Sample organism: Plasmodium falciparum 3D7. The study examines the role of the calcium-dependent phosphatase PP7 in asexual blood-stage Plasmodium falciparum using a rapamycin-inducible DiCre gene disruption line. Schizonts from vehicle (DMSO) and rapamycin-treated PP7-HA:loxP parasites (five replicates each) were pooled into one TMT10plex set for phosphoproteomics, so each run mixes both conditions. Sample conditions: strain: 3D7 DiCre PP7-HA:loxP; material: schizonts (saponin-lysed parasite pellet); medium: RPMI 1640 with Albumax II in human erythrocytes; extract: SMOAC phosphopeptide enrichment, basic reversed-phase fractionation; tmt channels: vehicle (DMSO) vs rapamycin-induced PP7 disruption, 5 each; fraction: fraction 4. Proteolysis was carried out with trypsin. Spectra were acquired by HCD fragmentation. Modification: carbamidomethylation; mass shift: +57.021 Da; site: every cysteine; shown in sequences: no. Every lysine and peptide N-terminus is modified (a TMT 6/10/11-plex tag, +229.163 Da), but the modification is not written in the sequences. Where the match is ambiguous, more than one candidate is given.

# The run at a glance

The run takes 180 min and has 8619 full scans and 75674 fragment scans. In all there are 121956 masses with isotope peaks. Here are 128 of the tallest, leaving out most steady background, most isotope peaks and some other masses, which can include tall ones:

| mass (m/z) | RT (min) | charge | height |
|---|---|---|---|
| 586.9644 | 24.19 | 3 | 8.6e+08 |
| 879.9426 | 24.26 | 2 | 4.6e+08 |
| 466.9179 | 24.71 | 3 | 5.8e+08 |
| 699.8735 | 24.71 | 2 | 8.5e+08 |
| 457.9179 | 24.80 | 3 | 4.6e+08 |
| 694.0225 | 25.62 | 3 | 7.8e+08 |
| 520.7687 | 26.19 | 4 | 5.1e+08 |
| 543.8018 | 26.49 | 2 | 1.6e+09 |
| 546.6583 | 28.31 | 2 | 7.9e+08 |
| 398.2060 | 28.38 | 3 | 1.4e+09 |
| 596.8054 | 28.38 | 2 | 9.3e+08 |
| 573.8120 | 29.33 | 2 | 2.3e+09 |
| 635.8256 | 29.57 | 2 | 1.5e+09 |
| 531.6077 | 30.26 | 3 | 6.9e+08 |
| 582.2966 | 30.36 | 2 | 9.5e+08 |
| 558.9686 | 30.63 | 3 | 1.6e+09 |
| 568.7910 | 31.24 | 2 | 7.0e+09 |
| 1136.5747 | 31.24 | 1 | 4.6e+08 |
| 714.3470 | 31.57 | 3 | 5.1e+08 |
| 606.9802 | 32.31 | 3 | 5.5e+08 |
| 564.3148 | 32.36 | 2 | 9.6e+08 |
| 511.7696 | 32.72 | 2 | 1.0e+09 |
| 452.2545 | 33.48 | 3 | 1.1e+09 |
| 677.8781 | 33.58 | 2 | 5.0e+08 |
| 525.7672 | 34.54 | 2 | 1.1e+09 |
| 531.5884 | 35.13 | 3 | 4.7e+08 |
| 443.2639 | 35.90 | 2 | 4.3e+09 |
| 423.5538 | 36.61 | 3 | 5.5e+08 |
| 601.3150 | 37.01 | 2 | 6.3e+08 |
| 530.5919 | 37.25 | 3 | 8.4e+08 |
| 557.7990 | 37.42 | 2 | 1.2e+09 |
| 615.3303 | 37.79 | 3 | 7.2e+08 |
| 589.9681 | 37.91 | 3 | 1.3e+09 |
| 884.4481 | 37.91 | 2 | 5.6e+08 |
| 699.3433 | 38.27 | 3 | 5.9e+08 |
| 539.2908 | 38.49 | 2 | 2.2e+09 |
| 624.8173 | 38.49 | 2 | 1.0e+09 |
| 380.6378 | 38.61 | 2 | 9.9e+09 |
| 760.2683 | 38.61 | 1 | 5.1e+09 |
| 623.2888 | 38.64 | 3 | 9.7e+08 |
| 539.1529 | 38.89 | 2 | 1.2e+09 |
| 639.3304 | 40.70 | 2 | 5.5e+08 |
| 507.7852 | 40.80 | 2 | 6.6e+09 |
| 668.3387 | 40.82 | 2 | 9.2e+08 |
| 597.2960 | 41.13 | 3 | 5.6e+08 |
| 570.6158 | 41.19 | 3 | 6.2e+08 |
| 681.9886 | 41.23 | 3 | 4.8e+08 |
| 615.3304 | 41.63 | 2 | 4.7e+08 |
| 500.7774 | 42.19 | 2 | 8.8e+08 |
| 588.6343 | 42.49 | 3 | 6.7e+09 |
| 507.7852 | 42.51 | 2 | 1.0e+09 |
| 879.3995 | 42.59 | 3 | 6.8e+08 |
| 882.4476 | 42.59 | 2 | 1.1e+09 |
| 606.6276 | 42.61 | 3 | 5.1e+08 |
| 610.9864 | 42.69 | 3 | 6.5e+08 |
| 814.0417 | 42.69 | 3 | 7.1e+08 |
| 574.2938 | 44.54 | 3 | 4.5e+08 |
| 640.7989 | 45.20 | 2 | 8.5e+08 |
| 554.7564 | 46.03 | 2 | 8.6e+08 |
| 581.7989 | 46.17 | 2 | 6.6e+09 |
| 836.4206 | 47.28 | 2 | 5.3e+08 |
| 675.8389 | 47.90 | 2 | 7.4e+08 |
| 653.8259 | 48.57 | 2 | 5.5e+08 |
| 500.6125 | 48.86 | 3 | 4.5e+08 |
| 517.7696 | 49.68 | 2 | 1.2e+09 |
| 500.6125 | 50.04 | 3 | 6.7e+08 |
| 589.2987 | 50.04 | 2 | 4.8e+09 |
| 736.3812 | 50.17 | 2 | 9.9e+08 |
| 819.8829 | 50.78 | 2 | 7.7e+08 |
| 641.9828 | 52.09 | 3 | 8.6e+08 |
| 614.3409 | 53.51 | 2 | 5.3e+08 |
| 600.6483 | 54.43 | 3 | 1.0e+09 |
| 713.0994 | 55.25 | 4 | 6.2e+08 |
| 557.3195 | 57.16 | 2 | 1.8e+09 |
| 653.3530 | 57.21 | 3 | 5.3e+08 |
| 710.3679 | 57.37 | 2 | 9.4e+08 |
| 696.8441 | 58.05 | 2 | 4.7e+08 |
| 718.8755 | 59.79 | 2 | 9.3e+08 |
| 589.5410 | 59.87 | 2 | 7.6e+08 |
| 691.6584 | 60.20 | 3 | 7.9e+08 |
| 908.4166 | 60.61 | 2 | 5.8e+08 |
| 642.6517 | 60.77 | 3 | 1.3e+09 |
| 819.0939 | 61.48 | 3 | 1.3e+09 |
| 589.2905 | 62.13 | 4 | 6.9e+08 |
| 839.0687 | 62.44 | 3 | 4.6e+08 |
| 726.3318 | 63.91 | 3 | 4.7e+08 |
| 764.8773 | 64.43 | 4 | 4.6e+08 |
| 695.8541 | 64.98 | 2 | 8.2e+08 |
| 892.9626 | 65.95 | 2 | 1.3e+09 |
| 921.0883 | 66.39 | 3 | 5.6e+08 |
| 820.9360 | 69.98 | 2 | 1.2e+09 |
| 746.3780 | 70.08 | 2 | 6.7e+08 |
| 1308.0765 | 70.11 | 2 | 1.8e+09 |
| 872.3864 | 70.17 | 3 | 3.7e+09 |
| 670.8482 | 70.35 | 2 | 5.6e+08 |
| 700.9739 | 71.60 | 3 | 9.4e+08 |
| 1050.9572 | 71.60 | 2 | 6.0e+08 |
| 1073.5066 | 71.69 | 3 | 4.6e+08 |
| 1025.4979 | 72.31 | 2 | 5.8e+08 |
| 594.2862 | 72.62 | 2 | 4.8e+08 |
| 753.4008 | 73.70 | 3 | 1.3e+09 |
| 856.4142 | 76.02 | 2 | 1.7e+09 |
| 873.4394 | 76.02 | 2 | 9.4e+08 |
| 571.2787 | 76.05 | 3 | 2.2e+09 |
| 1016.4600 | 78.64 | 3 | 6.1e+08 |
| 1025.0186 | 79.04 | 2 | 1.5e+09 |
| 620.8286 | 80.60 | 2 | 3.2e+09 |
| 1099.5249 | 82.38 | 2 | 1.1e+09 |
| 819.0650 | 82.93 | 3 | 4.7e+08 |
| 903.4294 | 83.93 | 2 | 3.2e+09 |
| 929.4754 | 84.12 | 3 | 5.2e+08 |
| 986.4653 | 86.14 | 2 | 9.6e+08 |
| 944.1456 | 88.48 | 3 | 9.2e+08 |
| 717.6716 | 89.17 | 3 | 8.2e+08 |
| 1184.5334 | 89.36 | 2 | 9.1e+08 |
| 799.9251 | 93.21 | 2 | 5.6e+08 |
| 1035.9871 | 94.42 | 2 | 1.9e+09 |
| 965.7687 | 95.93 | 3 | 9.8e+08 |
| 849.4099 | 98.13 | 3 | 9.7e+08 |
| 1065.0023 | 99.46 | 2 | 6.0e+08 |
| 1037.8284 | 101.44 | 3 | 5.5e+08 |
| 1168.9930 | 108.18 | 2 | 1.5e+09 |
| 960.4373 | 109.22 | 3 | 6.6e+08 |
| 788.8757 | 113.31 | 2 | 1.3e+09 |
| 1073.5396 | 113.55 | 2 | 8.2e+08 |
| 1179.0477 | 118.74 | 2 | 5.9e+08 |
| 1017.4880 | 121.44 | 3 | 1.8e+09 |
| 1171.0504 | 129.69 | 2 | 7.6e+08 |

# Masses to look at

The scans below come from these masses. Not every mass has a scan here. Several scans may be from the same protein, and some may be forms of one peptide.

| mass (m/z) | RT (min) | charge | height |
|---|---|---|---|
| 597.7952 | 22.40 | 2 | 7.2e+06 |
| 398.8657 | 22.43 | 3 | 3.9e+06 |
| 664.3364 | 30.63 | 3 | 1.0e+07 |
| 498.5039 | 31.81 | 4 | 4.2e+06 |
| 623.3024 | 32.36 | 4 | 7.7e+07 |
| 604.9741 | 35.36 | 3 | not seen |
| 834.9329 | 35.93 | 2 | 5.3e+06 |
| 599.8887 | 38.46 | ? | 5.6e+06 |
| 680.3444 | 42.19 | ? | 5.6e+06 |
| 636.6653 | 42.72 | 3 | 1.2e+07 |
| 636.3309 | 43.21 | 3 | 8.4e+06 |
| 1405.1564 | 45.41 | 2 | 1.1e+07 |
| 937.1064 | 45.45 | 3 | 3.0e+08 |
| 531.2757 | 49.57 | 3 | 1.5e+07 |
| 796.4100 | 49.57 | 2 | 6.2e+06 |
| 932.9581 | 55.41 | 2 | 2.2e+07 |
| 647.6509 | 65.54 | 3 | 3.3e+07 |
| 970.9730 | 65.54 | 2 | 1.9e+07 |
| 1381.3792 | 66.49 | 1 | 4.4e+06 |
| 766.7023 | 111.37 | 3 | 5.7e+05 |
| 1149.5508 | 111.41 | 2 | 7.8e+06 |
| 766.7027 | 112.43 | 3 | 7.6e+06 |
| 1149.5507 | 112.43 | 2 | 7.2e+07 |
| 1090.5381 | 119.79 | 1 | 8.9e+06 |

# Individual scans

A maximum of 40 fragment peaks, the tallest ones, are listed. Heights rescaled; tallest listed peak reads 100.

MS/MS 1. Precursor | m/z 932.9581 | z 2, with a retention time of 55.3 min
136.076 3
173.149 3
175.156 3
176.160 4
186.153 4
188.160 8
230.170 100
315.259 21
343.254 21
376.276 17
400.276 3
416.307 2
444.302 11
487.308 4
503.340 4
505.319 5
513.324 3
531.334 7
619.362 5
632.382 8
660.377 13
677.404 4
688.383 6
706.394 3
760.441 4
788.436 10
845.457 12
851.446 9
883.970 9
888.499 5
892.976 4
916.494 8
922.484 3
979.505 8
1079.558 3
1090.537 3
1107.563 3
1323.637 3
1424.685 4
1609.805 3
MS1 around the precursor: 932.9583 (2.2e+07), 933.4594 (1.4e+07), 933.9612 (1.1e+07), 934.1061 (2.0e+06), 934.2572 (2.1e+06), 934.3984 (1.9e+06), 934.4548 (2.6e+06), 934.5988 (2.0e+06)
Peak identities:
136.076,immonium Y
230.170,intact tag
315.259,a1
343.254,b1
376.276,y1
416.307,a2
444.302,b2
487.308,y2-H2O
503.340,a3
505.319,y2
513.324,b3-H2O
531.334,b3
619.362,y3
632.382,a4
660.377,b4
688.383,y4-H3PO4
760.441,a5
788.436,b5
845.457,b6
851.446,y5-H3PO4
883.970,prec-H3PO4²⁺
888.499,a7
916.494,b7
922.484,y6-H3PO4
979.505,y7-H3PO4
1079.558,b8
1107.563,y8-H3PO4
1323.637,y10-H3PO4
1424.685,y11-H3PO4
First choice: ITSEQGAYS(+79.97)NEK 0.99

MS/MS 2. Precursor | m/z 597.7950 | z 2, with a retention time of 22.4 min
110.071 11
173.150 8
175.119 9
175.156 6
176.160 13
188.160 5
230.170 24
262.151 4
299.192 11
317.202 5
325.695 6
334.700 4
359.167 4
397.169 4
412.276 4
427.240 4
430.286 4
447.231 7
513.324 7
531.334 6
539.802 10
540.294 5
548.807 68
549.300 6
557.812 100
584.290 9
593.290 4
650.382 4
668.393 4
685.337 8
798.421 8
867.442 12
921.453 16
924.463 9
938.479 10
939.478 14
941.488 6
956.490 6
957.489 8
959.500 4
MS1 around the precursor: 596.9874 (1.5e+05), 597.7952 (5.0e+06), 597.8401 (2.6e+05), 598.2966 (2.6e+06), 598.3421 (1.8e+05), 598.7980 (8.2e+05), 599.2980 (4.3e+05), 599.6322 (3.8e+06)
Peak identities:
110.071,immonium H
175.119,y1
230.170,intact tag
262.151,y2
325.695,b4-H3PO4²⁺
359.167,y3-NH3
397.169,b1
412.276,b2-H3PO4
447.231,y4
513.324,b3-H3PO4
548.807,prec-H3PO4²⁺
584.290,y5
593.290,b3-H2O
650.382,b4-H3PO4
685.337,y6
798.421,y7
First choice: S(+79.97)LTHANSR 0.99

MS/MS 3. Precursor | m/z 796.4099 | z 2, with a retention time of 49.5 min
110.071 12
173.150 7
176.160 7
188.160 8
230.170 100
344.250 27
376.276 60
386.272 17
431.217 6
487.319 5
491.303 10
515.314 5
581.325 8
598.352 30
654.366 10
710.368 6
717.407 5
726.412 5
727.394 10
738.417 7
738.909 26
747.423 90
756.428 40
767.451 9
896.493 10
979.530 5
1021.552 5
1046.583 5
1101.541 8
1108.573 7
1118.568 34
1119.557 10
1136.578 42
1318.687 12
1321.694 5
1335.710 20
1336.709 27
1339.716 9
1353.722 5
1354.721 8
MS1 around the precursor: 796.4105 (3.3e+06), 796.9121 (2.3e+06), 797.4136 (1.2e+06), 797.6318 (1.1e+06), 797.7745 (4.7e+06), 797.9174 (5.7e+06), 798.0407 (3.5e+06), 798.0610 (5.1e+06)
Peak identities:
230.170,intact tag
376.276,y1
386.272,b1
487.319,a2
491.303,y2
515.314,b2
598.352,b3-H3PO4
654.366,y3
727.394,b4-H3PO4
747.423,prec-H3PO4²⁺
767.451,y4
896.493,y5
979.530,y6-H3PO4
1108.573,y7-H3PO4
1118.568,b7-H3PO4
First choice: RET(+79.97)ELYDK 0.99

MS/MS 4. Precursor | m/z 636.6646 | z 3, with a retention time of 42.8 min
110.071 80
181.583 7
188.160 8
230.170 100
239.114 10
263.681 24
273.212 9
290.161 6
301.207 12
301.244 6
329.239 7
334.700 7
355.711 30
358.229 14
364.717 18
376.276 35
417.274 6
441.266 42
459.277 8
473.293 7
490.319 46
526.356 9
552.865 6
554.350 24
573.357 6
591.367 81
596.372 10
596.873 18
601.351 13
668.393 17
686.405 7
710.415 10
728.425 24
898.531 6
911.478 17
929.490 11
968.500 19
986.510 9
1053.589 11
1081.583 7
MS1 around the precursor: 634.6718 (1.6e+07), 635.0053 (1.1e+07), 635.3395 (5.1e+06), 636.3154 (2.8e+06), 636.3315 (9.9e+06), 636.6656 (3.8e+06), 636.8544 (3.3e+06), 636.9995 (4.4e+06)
Peak identities:
110.071,immonium H
230.170,intact tag
239.114,internal-HT
273.212,a1
301.207,b1
355.711,y4-H2O²⁺
358.229,b2
364.717,y4²⁺
376.276,y1
441.266,b3-H3PO4
473.293,y2-NH3
490.319,y2
554.350,b4-H3PO4
573.357,y3-H2O
591.367,y3
668.393,b5-H3PO4
710.415,y4-H2O
728.425,y4
898.531,y6
911.478,b7-H3PO4
968.500,b8-H3PO4
1081.583,b9-H3PO4
First choice: AGT(+79.97)LNQN(+0.98)GIHTNK with an M+1 precursor 0.85

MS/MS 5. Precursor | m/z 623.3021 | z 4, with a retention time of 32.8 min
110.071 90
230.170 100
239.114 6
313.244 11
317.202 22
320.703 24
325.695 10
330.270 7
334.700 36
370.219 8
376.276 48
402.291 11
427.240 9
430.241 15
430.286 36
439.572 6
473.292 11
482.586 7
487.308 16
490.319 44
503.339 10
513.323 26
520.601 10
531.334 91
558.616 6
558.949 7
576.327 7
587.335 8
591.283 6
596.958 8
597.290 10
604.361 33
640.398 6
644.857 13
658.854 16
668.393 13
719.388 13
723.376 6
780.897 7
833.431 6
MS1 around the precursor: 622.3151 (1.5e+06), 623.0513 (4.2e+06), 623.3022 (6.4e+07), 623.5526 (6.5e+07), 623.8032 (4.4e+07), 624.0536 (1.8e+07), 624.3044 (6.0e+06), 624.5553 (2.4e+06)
Peak identities:
110.071,immonium H
230.170,intact tag
239.114,internal-TH
317.202,b1
325.695,b4-H2O²⁺
334.700,b4²⁺
370.219,b5²⁺
376.276,y1
402.291,a2
427.240,b6²⁺
430.286,b2
473.292,y2-NH3
490.319,y2
503.339,a3
513.323,b3-H2O
531.334,b3
587.335,y3-NH3
604.361,y3
640.398,a4
658.854,b10-H3PO4²⁺
668.393,b4
719.388,y4
723.376,b11-H3PO4²⁺
833.431,y5
First choice: SLTHANS(+79.97)RTHENNDNNK 0.50; or SLTHANSRT(+79.97)HENNDNNK 0.50
The doubt is over which residue is modified.

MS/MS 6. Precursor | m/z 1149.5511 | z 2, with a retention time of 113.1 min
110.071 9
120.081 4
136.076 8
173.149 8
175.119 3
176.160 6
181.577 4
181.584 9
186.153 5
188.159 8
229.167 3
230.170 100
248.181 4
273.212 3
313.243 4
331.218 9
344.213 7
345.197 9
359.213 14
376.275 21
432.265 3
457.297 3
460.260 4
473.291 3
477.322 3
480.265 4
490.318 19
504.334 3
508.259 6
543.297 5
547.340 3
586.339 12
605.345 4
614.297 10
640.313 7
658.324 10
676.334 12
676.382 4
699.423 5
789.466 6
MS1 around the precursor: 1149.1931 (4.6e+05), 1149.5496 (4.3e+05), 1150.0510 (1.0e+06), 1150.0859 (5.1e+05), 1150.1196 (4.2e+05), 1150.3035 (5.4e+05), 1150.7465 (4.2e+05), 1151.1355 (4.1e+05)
Peak identities:
120.081,immonium F
136.076,immonium Y
230.170,intact tag
331.218,a1
359.213,b1
376.275,y1
432.265,a2
460.260,b2
473.291,y2-NH3
490.318,y2
543.297,b3-H2O
605.345,y3
658.324,b4-H2O
676.334,b4
676.382,y4
789.466,y5
First choice: ETTDLFY(+79.97)NTDLADNK 0.65; or ETTDLFYNT(+79.97)DLADNK 0.30
The doubt is over which residue is modified.

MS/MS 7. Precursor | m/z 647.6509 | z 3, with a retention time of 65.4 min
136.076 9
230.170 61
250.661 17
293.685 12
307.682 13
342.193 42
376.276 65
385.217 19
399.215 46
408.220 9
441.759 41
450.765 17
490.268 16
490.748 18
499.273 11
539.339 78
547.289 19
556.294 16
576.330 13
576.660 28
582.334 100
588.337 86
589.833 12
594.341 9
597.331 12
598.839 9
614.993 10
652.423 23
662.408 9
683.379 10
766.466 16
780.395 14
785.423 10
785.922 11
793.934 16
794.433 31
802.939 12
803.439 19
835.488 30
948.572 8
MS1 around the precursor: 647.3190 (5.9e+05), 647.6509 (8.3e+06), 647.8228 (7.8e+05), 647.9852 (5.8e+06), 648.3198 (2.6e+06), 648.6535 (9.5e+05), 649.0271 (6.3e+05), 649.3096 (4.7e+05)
Peak identities:
136.076,immonium Y
230.170,intact tag
250.661,b2²⁺
307.682,b3²⁺
342.193,b4-H3PO4²⁺
376.276,y1
399.215,b5-H3PO4²⁺
539.339,y2
597.331,b3-NH3
614.993,prec-H3PO4³⁺
652.423,y3
683.379,b4-H3PO4
766.466,y4
835.488,y5-H3PO4
948.572,y6-H3PO4
First choice: NRNS(+79.97)NIS(+79.97)NLYK 0.99

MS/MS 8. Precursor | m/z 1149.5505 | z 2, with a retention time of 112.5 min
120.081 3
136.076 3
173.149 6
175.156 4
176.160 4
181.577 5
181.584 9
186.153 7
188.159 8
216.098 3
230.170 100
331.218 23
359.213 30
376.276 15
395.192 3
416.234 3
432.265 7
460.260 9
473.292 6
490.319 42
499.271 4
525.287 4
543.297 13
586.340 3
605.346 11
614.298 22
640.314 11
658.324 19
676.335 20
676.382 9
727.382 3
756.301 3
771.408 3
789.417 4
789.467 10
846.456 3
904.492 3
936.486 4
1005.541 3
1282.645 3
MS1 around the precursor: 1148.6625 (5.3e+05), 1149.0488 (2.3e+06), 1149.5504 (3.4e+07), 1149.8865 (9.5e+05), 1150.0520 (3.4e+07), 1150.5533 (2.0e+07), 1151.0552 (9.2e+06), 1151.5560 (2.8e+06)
Peak identities:
120.081,immonium F
136.076,immonium Y
216.098,internal-NT
230.170,intact tag
331.218,a1
359.213,b1
376.276,y1
432.265,a2
460.260,b2
473.292,y2-NH3
490.319,y2
543.297,b3-H2O
605.346,y3
658.324,b4-H2O
676.335,b4
676.382,y4
771.408,b5-H2O
789.417,b5
789.467,y5
904.492,y6
936.486,b6
1005.541,y7
First choice: ETTDLFY(+79.97)NTDLADNK 0.95

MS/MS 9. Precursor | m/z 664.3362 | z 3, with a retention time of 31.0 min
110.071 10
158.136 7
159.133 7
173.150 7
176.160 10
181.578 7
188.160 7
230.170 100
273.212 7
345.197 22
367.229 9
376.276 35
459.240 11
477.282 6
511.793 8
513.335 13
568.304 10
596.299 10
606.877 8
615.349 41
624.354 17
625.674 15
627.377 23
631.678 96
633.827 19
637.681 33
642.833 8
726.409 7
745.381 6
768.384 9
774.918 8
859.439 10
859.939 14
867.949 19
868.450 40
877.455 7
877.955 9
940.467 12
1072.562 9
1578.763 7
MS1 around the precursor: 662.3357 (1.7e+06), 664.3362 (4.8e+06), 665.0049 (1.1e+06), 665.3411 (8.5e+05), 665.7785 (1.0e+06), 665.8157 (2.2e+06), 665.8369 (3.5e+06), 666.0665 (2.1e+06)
Peak identities:
110.071,immonium H
230.170,intact tag
345.197,b1
376.276,y1
459.240,b2
477.282,b4²⁺
511.793,b5-H3PO4²⁺
513.335,y2
568.304,a3
596.299,b3
627.377,y3
631.678,prec-H3PO4³⁺
633.827,b7-H3PO4²⁺
774.918,y9-H3PO4²⁺
940.467,y6-H3PO4
First choice: DNHKS(+79.97)EDNHK 0.99

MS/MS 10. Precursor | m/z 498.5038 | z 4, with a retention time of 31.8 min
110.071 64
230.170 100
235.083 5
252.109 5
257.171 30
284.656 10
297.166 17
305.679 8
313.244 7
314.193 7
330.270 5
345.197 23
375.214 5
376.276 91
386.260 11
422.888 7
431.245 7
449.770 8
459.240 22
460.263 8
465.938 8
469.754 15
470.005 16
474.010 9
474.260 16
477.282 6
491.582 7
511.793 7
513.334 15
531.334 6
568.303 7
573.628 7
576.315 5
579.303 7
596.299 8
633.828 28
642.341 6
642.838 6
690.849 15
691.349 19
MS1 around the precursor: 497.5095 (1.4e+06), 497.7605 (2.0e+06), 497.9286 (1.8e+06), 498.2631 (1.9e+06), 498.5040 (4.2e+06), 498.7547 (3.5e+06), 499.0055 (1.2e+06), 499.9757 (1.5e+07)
The same neutral mass as scan 9, at another charge. Recurring here: scan 9's b1, b2, b3, b4²⁺, y1 and y2.
Peak identities:
110.071,immonium H
230.170,intact tag
252.109,internal-NH
257.171,y2²⁺
305.679,y3-NH3²⁺
314.193,y3²⁺
345.197,b1
376.276,y1
431.245,a2
459.240,b2
474.010,prec-H3PO4⁴⁺
474.260,prec-H3PO4⁴⁺ 13C
477.282,b4²⁺
511.793,b5-H3PO4²⁺
513.334,y2
568.303,a3
576.315,b6-H3PO4²⁺
596.299,b3
633.828,b7-H3PO4²⁺
690.849,b8-H3PO4²⁺
691.349,b8-H3PO4²⁺ 13C
First choice: DNHKS(+79.97)EDNHK 0.99

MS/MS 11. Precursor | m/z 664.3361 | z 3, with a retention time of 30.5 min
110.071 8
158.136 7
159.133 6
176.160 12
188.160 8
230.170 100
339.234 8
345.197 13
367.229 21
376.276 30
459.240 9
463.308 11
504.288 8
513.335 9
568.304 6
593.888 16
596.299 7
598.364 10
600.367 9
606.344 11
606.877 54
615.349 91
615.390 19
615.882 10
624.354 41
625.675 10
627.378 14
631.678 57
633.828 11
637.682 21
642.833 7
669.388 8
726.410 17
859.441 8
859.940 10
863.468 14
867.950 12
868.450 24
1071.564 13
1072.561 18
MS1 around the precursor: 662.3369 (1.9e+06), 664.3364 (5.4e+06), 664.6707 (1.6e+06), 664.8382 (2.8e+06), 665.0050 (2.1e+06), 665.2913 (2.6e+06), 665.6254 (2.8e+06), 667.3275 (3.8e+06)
Same precursor as scan 9. The peaks in common include that scan's b1, b2, b3, y1, y2 and y3.
Peak identities:
110.071,immonium H
230.170,intact tag
345.197,b1
376.276,y1
459.240,b2
513.335,y2
568.304,a3
596.299,b3
627.378,y3
631.678,prec-H3PO4³⁺
633.828,b7-H3PO4²⁺
First choice: DNHKS(+79.97)EDNHK 0.99

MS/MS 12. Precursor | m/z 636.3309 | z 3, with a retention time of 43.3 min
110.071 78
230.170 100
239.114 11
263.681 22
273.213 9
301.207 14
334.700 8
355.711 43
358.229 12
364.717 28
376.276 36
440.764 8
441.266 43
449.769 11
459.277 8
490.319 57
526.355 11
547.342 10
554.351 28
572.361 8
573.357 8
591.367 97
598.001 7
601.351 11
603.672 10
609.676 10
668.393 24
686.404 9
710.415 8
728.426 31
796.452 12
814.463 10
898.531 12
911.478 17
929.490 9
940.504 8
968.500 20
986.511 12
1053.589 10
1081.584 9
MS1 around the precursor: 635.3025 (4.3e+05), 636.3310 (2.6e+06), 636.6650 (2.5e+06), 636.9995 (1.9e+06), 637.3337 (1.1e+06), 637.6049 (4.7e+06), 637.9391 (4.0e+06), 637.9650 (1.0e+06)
Peak identities:
110.071,immonium H
230.170,intact tag
239.114,internal-HT
273.213,a1
301.207,b1
355.711,y4-H2O²⁺
358.229,b2
364.717,y4²⁺
376.276,y1
440.764,y6-H2O²⁺
441.266,b3-H3PO4
449.769,y6²⁺
490.319,y2
554.351,b4-H3PO4
573.357,y3-H2O
591.367,y3
603.672,prec-H3PO4³⁺
668.393,b5-H3PO4
710.415,y4-H2O
728.426,y4
796.452,b6-H3PO4
898.531,y6
911.478,b7-H3PO4
968.500,b8-H3PO4
1081.584,b9-H3PO4
First choice: AGT(+79.97)LNQN(+0.98)GIHTNK 0.90

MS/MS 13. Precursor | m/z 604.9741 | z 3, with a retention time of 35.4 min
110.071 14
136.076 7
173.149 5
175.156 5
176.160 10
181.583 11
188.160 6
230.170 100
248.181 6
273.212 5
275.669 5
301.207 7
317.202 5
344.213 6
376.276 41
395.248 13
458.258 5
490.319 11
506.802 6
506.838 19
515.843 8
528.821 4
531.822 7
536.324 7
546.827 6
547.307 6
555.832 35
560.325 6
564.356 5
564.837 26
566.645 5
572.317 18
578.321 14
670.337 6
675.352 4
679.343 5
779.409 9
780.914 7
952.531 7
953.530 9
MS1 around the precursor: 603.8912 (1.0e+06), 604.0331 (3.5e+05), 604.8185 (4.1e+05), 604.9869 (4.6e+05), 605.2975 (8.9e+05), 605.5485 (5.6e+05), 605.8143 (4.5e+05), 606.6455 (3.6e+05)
Peak identities:
110.071,immonium H
230.170,intact tag
317.202,b1
376.276,y1
395.248,b3²⁺
560.325,y3-H3PO4
572.317,prec-H3PO4³⁺
578.321,b6²⁺
670.337,b8-H3PO4²⁺
675.352,y4-H3PO4
First choice: SKDNHDS(+79.97)DK 0.85

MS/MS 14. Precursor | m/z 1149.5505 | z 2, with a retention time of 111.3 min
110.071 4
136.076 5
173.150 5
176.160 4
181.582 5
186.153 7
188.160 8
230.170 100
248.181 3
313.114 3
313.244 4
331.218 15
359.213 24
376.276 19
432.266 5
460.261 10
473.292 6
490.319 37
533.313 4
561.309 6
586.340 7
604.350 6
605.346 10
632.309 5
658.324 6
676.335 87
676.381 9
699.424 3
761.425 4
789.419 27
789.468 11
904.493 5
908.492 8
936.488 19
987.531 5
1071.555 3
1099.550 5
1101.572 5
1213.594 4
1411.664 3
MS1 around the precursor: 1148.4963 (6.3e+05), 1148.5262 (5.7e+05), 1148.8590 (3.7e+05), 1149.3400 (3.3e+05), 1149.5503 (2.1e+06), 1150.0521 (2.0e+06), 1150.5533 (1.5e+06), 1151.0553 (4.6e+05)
The same precursor as scan 8. A modification may sit on another residue here, which would move the fragments between the two sites. The peaks in common include that scan's b5, b6, y1, y2, y3, y4, y5 and y6.
Peak identities:
136.076,immonium Y
230.170,intact tag
331.218,a1
359.213,b1
376.276,y1
432.266,a2
460.261,b2
473.292,y2-NH3
490.319,y2
533.313,a3
561.309,b3
605.346,y3
658.324,b4-H2O
676.335,b4
676.381,y4
761.425,a5
789.419,b5
789.468,y5
904.493,y6
908.492,a6
936.488,b6
987.531,y7-H3PO4
1071.555,a7
1099.550,b7
1101.572,y8-H3PO4
1213.594,b8
1411.664,b10-H3PO4
First choice: ETTDLFYNT(+79.97)DLADNK 0.99

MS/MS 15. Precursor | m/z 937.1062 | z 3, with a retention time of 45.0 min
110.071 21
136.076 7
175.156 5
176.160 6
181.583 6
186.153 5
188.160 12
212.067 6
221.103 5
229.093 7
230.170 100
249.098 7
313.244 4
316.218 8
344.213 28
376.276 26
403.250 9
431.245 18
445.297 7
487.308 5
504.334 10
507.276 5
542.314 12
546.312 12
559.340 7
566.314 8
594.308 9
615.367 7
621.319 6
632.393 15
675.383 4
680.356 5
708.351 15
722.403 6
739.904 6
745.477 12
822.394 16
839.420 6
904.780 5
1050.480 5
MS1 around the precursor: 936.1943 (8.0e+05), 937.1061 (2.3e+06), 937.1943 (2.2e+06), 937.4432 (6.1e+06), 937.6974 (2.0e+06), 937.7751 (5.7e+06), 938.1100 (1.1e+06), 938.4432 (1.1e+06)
Peak identities:
136.076,immonium Y
230.170,intact tag
316.218,a1
344.213,b1
376.276,y1
403.250,a2
431.245,b2
445.297,y2-H3PO4
546.312,y7-H3PO4²⁺
559.340,y3-H3PO4
566.314,a3
594.308,b3
680.356,a4
708.351,b4
722.403,y4-H3PO4
822.394,b5
1050.480,b7
First choice: NSYNNNNNNNIDVNRYNS(+79.97)K 0.99

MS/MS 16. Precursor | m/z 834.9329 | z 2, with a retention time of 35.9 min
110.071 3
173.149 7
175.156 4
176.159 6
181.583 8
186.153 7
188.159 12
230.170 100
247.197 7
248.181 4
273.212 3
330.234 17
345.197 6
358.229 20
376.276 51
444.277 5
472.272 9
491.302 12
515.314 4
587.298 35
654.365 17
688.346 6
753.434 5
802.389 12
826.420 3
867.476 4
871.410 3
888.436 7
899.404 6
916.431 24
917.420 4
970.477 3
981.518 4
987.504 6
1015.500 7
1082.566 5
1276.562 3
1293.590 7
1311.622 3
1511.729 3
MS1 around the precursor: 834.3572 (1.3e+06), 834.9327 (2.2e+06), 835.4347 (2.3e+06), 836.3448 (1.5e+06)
Peak identities:
230.170,intact tag
330.234,a1
358.229,b1
376.276,y1
444.277,a2
472.272,b2
491.302,y2
587.298,b3
654.365,y3
688.346,b4
753.434,y4
802.389,b5
826.420,prec-NH3²⁺
867.476,y5
888.436,a6
899.404,b6-NH3
916.431,b6
981.518,y6
987.504,a7
1015.500,b7
1082.566,y7
1276.562,b9-NH3
1293.590,b9
First choice: QNDTNNVYDK 0.99

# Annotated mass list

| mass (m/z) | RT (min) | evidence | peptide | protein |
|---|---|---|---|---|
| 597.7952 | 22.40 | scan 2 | S(+79.97)LTHANSR | Protein CINCH (Q9U0K8) |
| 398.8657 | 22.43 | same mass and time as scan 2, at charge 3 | S(+79.97)LTHANSR | Protein CINCH (Q9U0K8) |
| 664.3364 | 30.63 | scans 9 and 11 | DNHKS(+79.97)EDNHK | Protein CINCH (Q9U0K8) |
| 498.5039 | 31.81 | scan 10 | DNHKS(+79.97)EDNHK | Protein CINCH (Q9U0K8) |
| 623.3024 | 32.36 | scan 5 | SLTHANS(+79.97)RTHENNDNNK (site uncertain) | Protein CINCH (Q9U0K8) |
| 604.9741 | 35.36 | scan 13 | SKDNHDS(+79.97)DK | Protein CINCH (Q9U0K8) |
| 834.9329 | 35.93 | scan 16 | QNDTNNVYDK | Protein CINCH (Q9U0K8) |
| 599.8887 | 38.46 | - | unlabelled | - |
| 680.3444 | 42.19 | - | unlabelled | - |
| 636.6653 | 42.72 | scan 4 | AGT(+79.97)LNQN(+0.98)GIHTNK with an M+1 precursor | Protein CINCH (Q9U0K8) |
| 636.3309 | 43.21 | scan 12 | AGT(+79.97)LNQN(+0.98)GIHTNK | Protein CINCH (Q9U0K8) |
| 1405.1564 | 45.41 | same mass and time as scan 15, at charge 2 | NSYNNNNNNNIDVNRYNS(+79.97)K | Protein CINCH (Q9U0K8) |
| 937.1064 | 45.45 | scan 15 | NSYNNNNNNNIDVNRYNS(+79.97)K | Protein CINCH (Q9U0K8) |
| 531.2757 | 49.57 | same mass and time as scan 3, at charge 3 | RET(+79.97)ELYDK | Protein CINCH (Q9U0K8) |
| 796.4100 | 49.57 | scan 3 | RET(+79.97)ELYDK | Protein CINCH (Q9U0K8) |
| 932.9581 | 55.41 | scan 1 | ITSEQGAYS(+79.97)NEK | Protein CINCH (Q9U0K8) |
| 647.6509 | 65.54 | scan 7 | NRNS(+79.97)NIS(+79.97)NLYK | Protein CINCH (Q9U0K8) |
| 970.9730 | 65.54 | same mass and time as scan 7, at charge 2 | NRNS(+79.97)NIS(+79.97)NLYK | Protein CINCH (Q9U0K8) |
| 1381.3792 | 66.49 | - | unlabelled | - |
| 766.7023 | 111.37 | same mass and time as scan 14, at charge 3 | ETTDLFYNT(+79.97)DLADNK | Protein CINCH (Q9U0K8) |
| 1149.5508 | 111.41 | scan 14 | ETTDLFYNT(+79.97)DLADNK | Protein CINCH (Q9U0K8) |
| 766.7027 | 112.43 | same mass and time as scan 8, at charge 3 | ETTDLFY(+79.97)NTDLADNK | Protein CINCH (Q9U0K8) |
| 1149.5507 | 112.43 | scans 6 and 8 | ETTDLFY(+79.97)NTDLADNK | Protein CINCH (Q9U0K8) |
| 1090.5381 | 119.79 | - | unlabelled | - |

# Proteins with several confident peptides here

- Scans 1, 2, 3, 4, 5, 6, 7, 8, 9, 10, 11, 12, 13, 14, 15 and 16: 11 peptides of Protein CINCH (PF3D7_0407800, Q9U0K8). These scans cover residues 591-609, 616-628, 643-650, 682-692, 747-756, 849-860, 944-953, 1020-1028, 1534-1548 and 1561-1577 of its 1960 residues.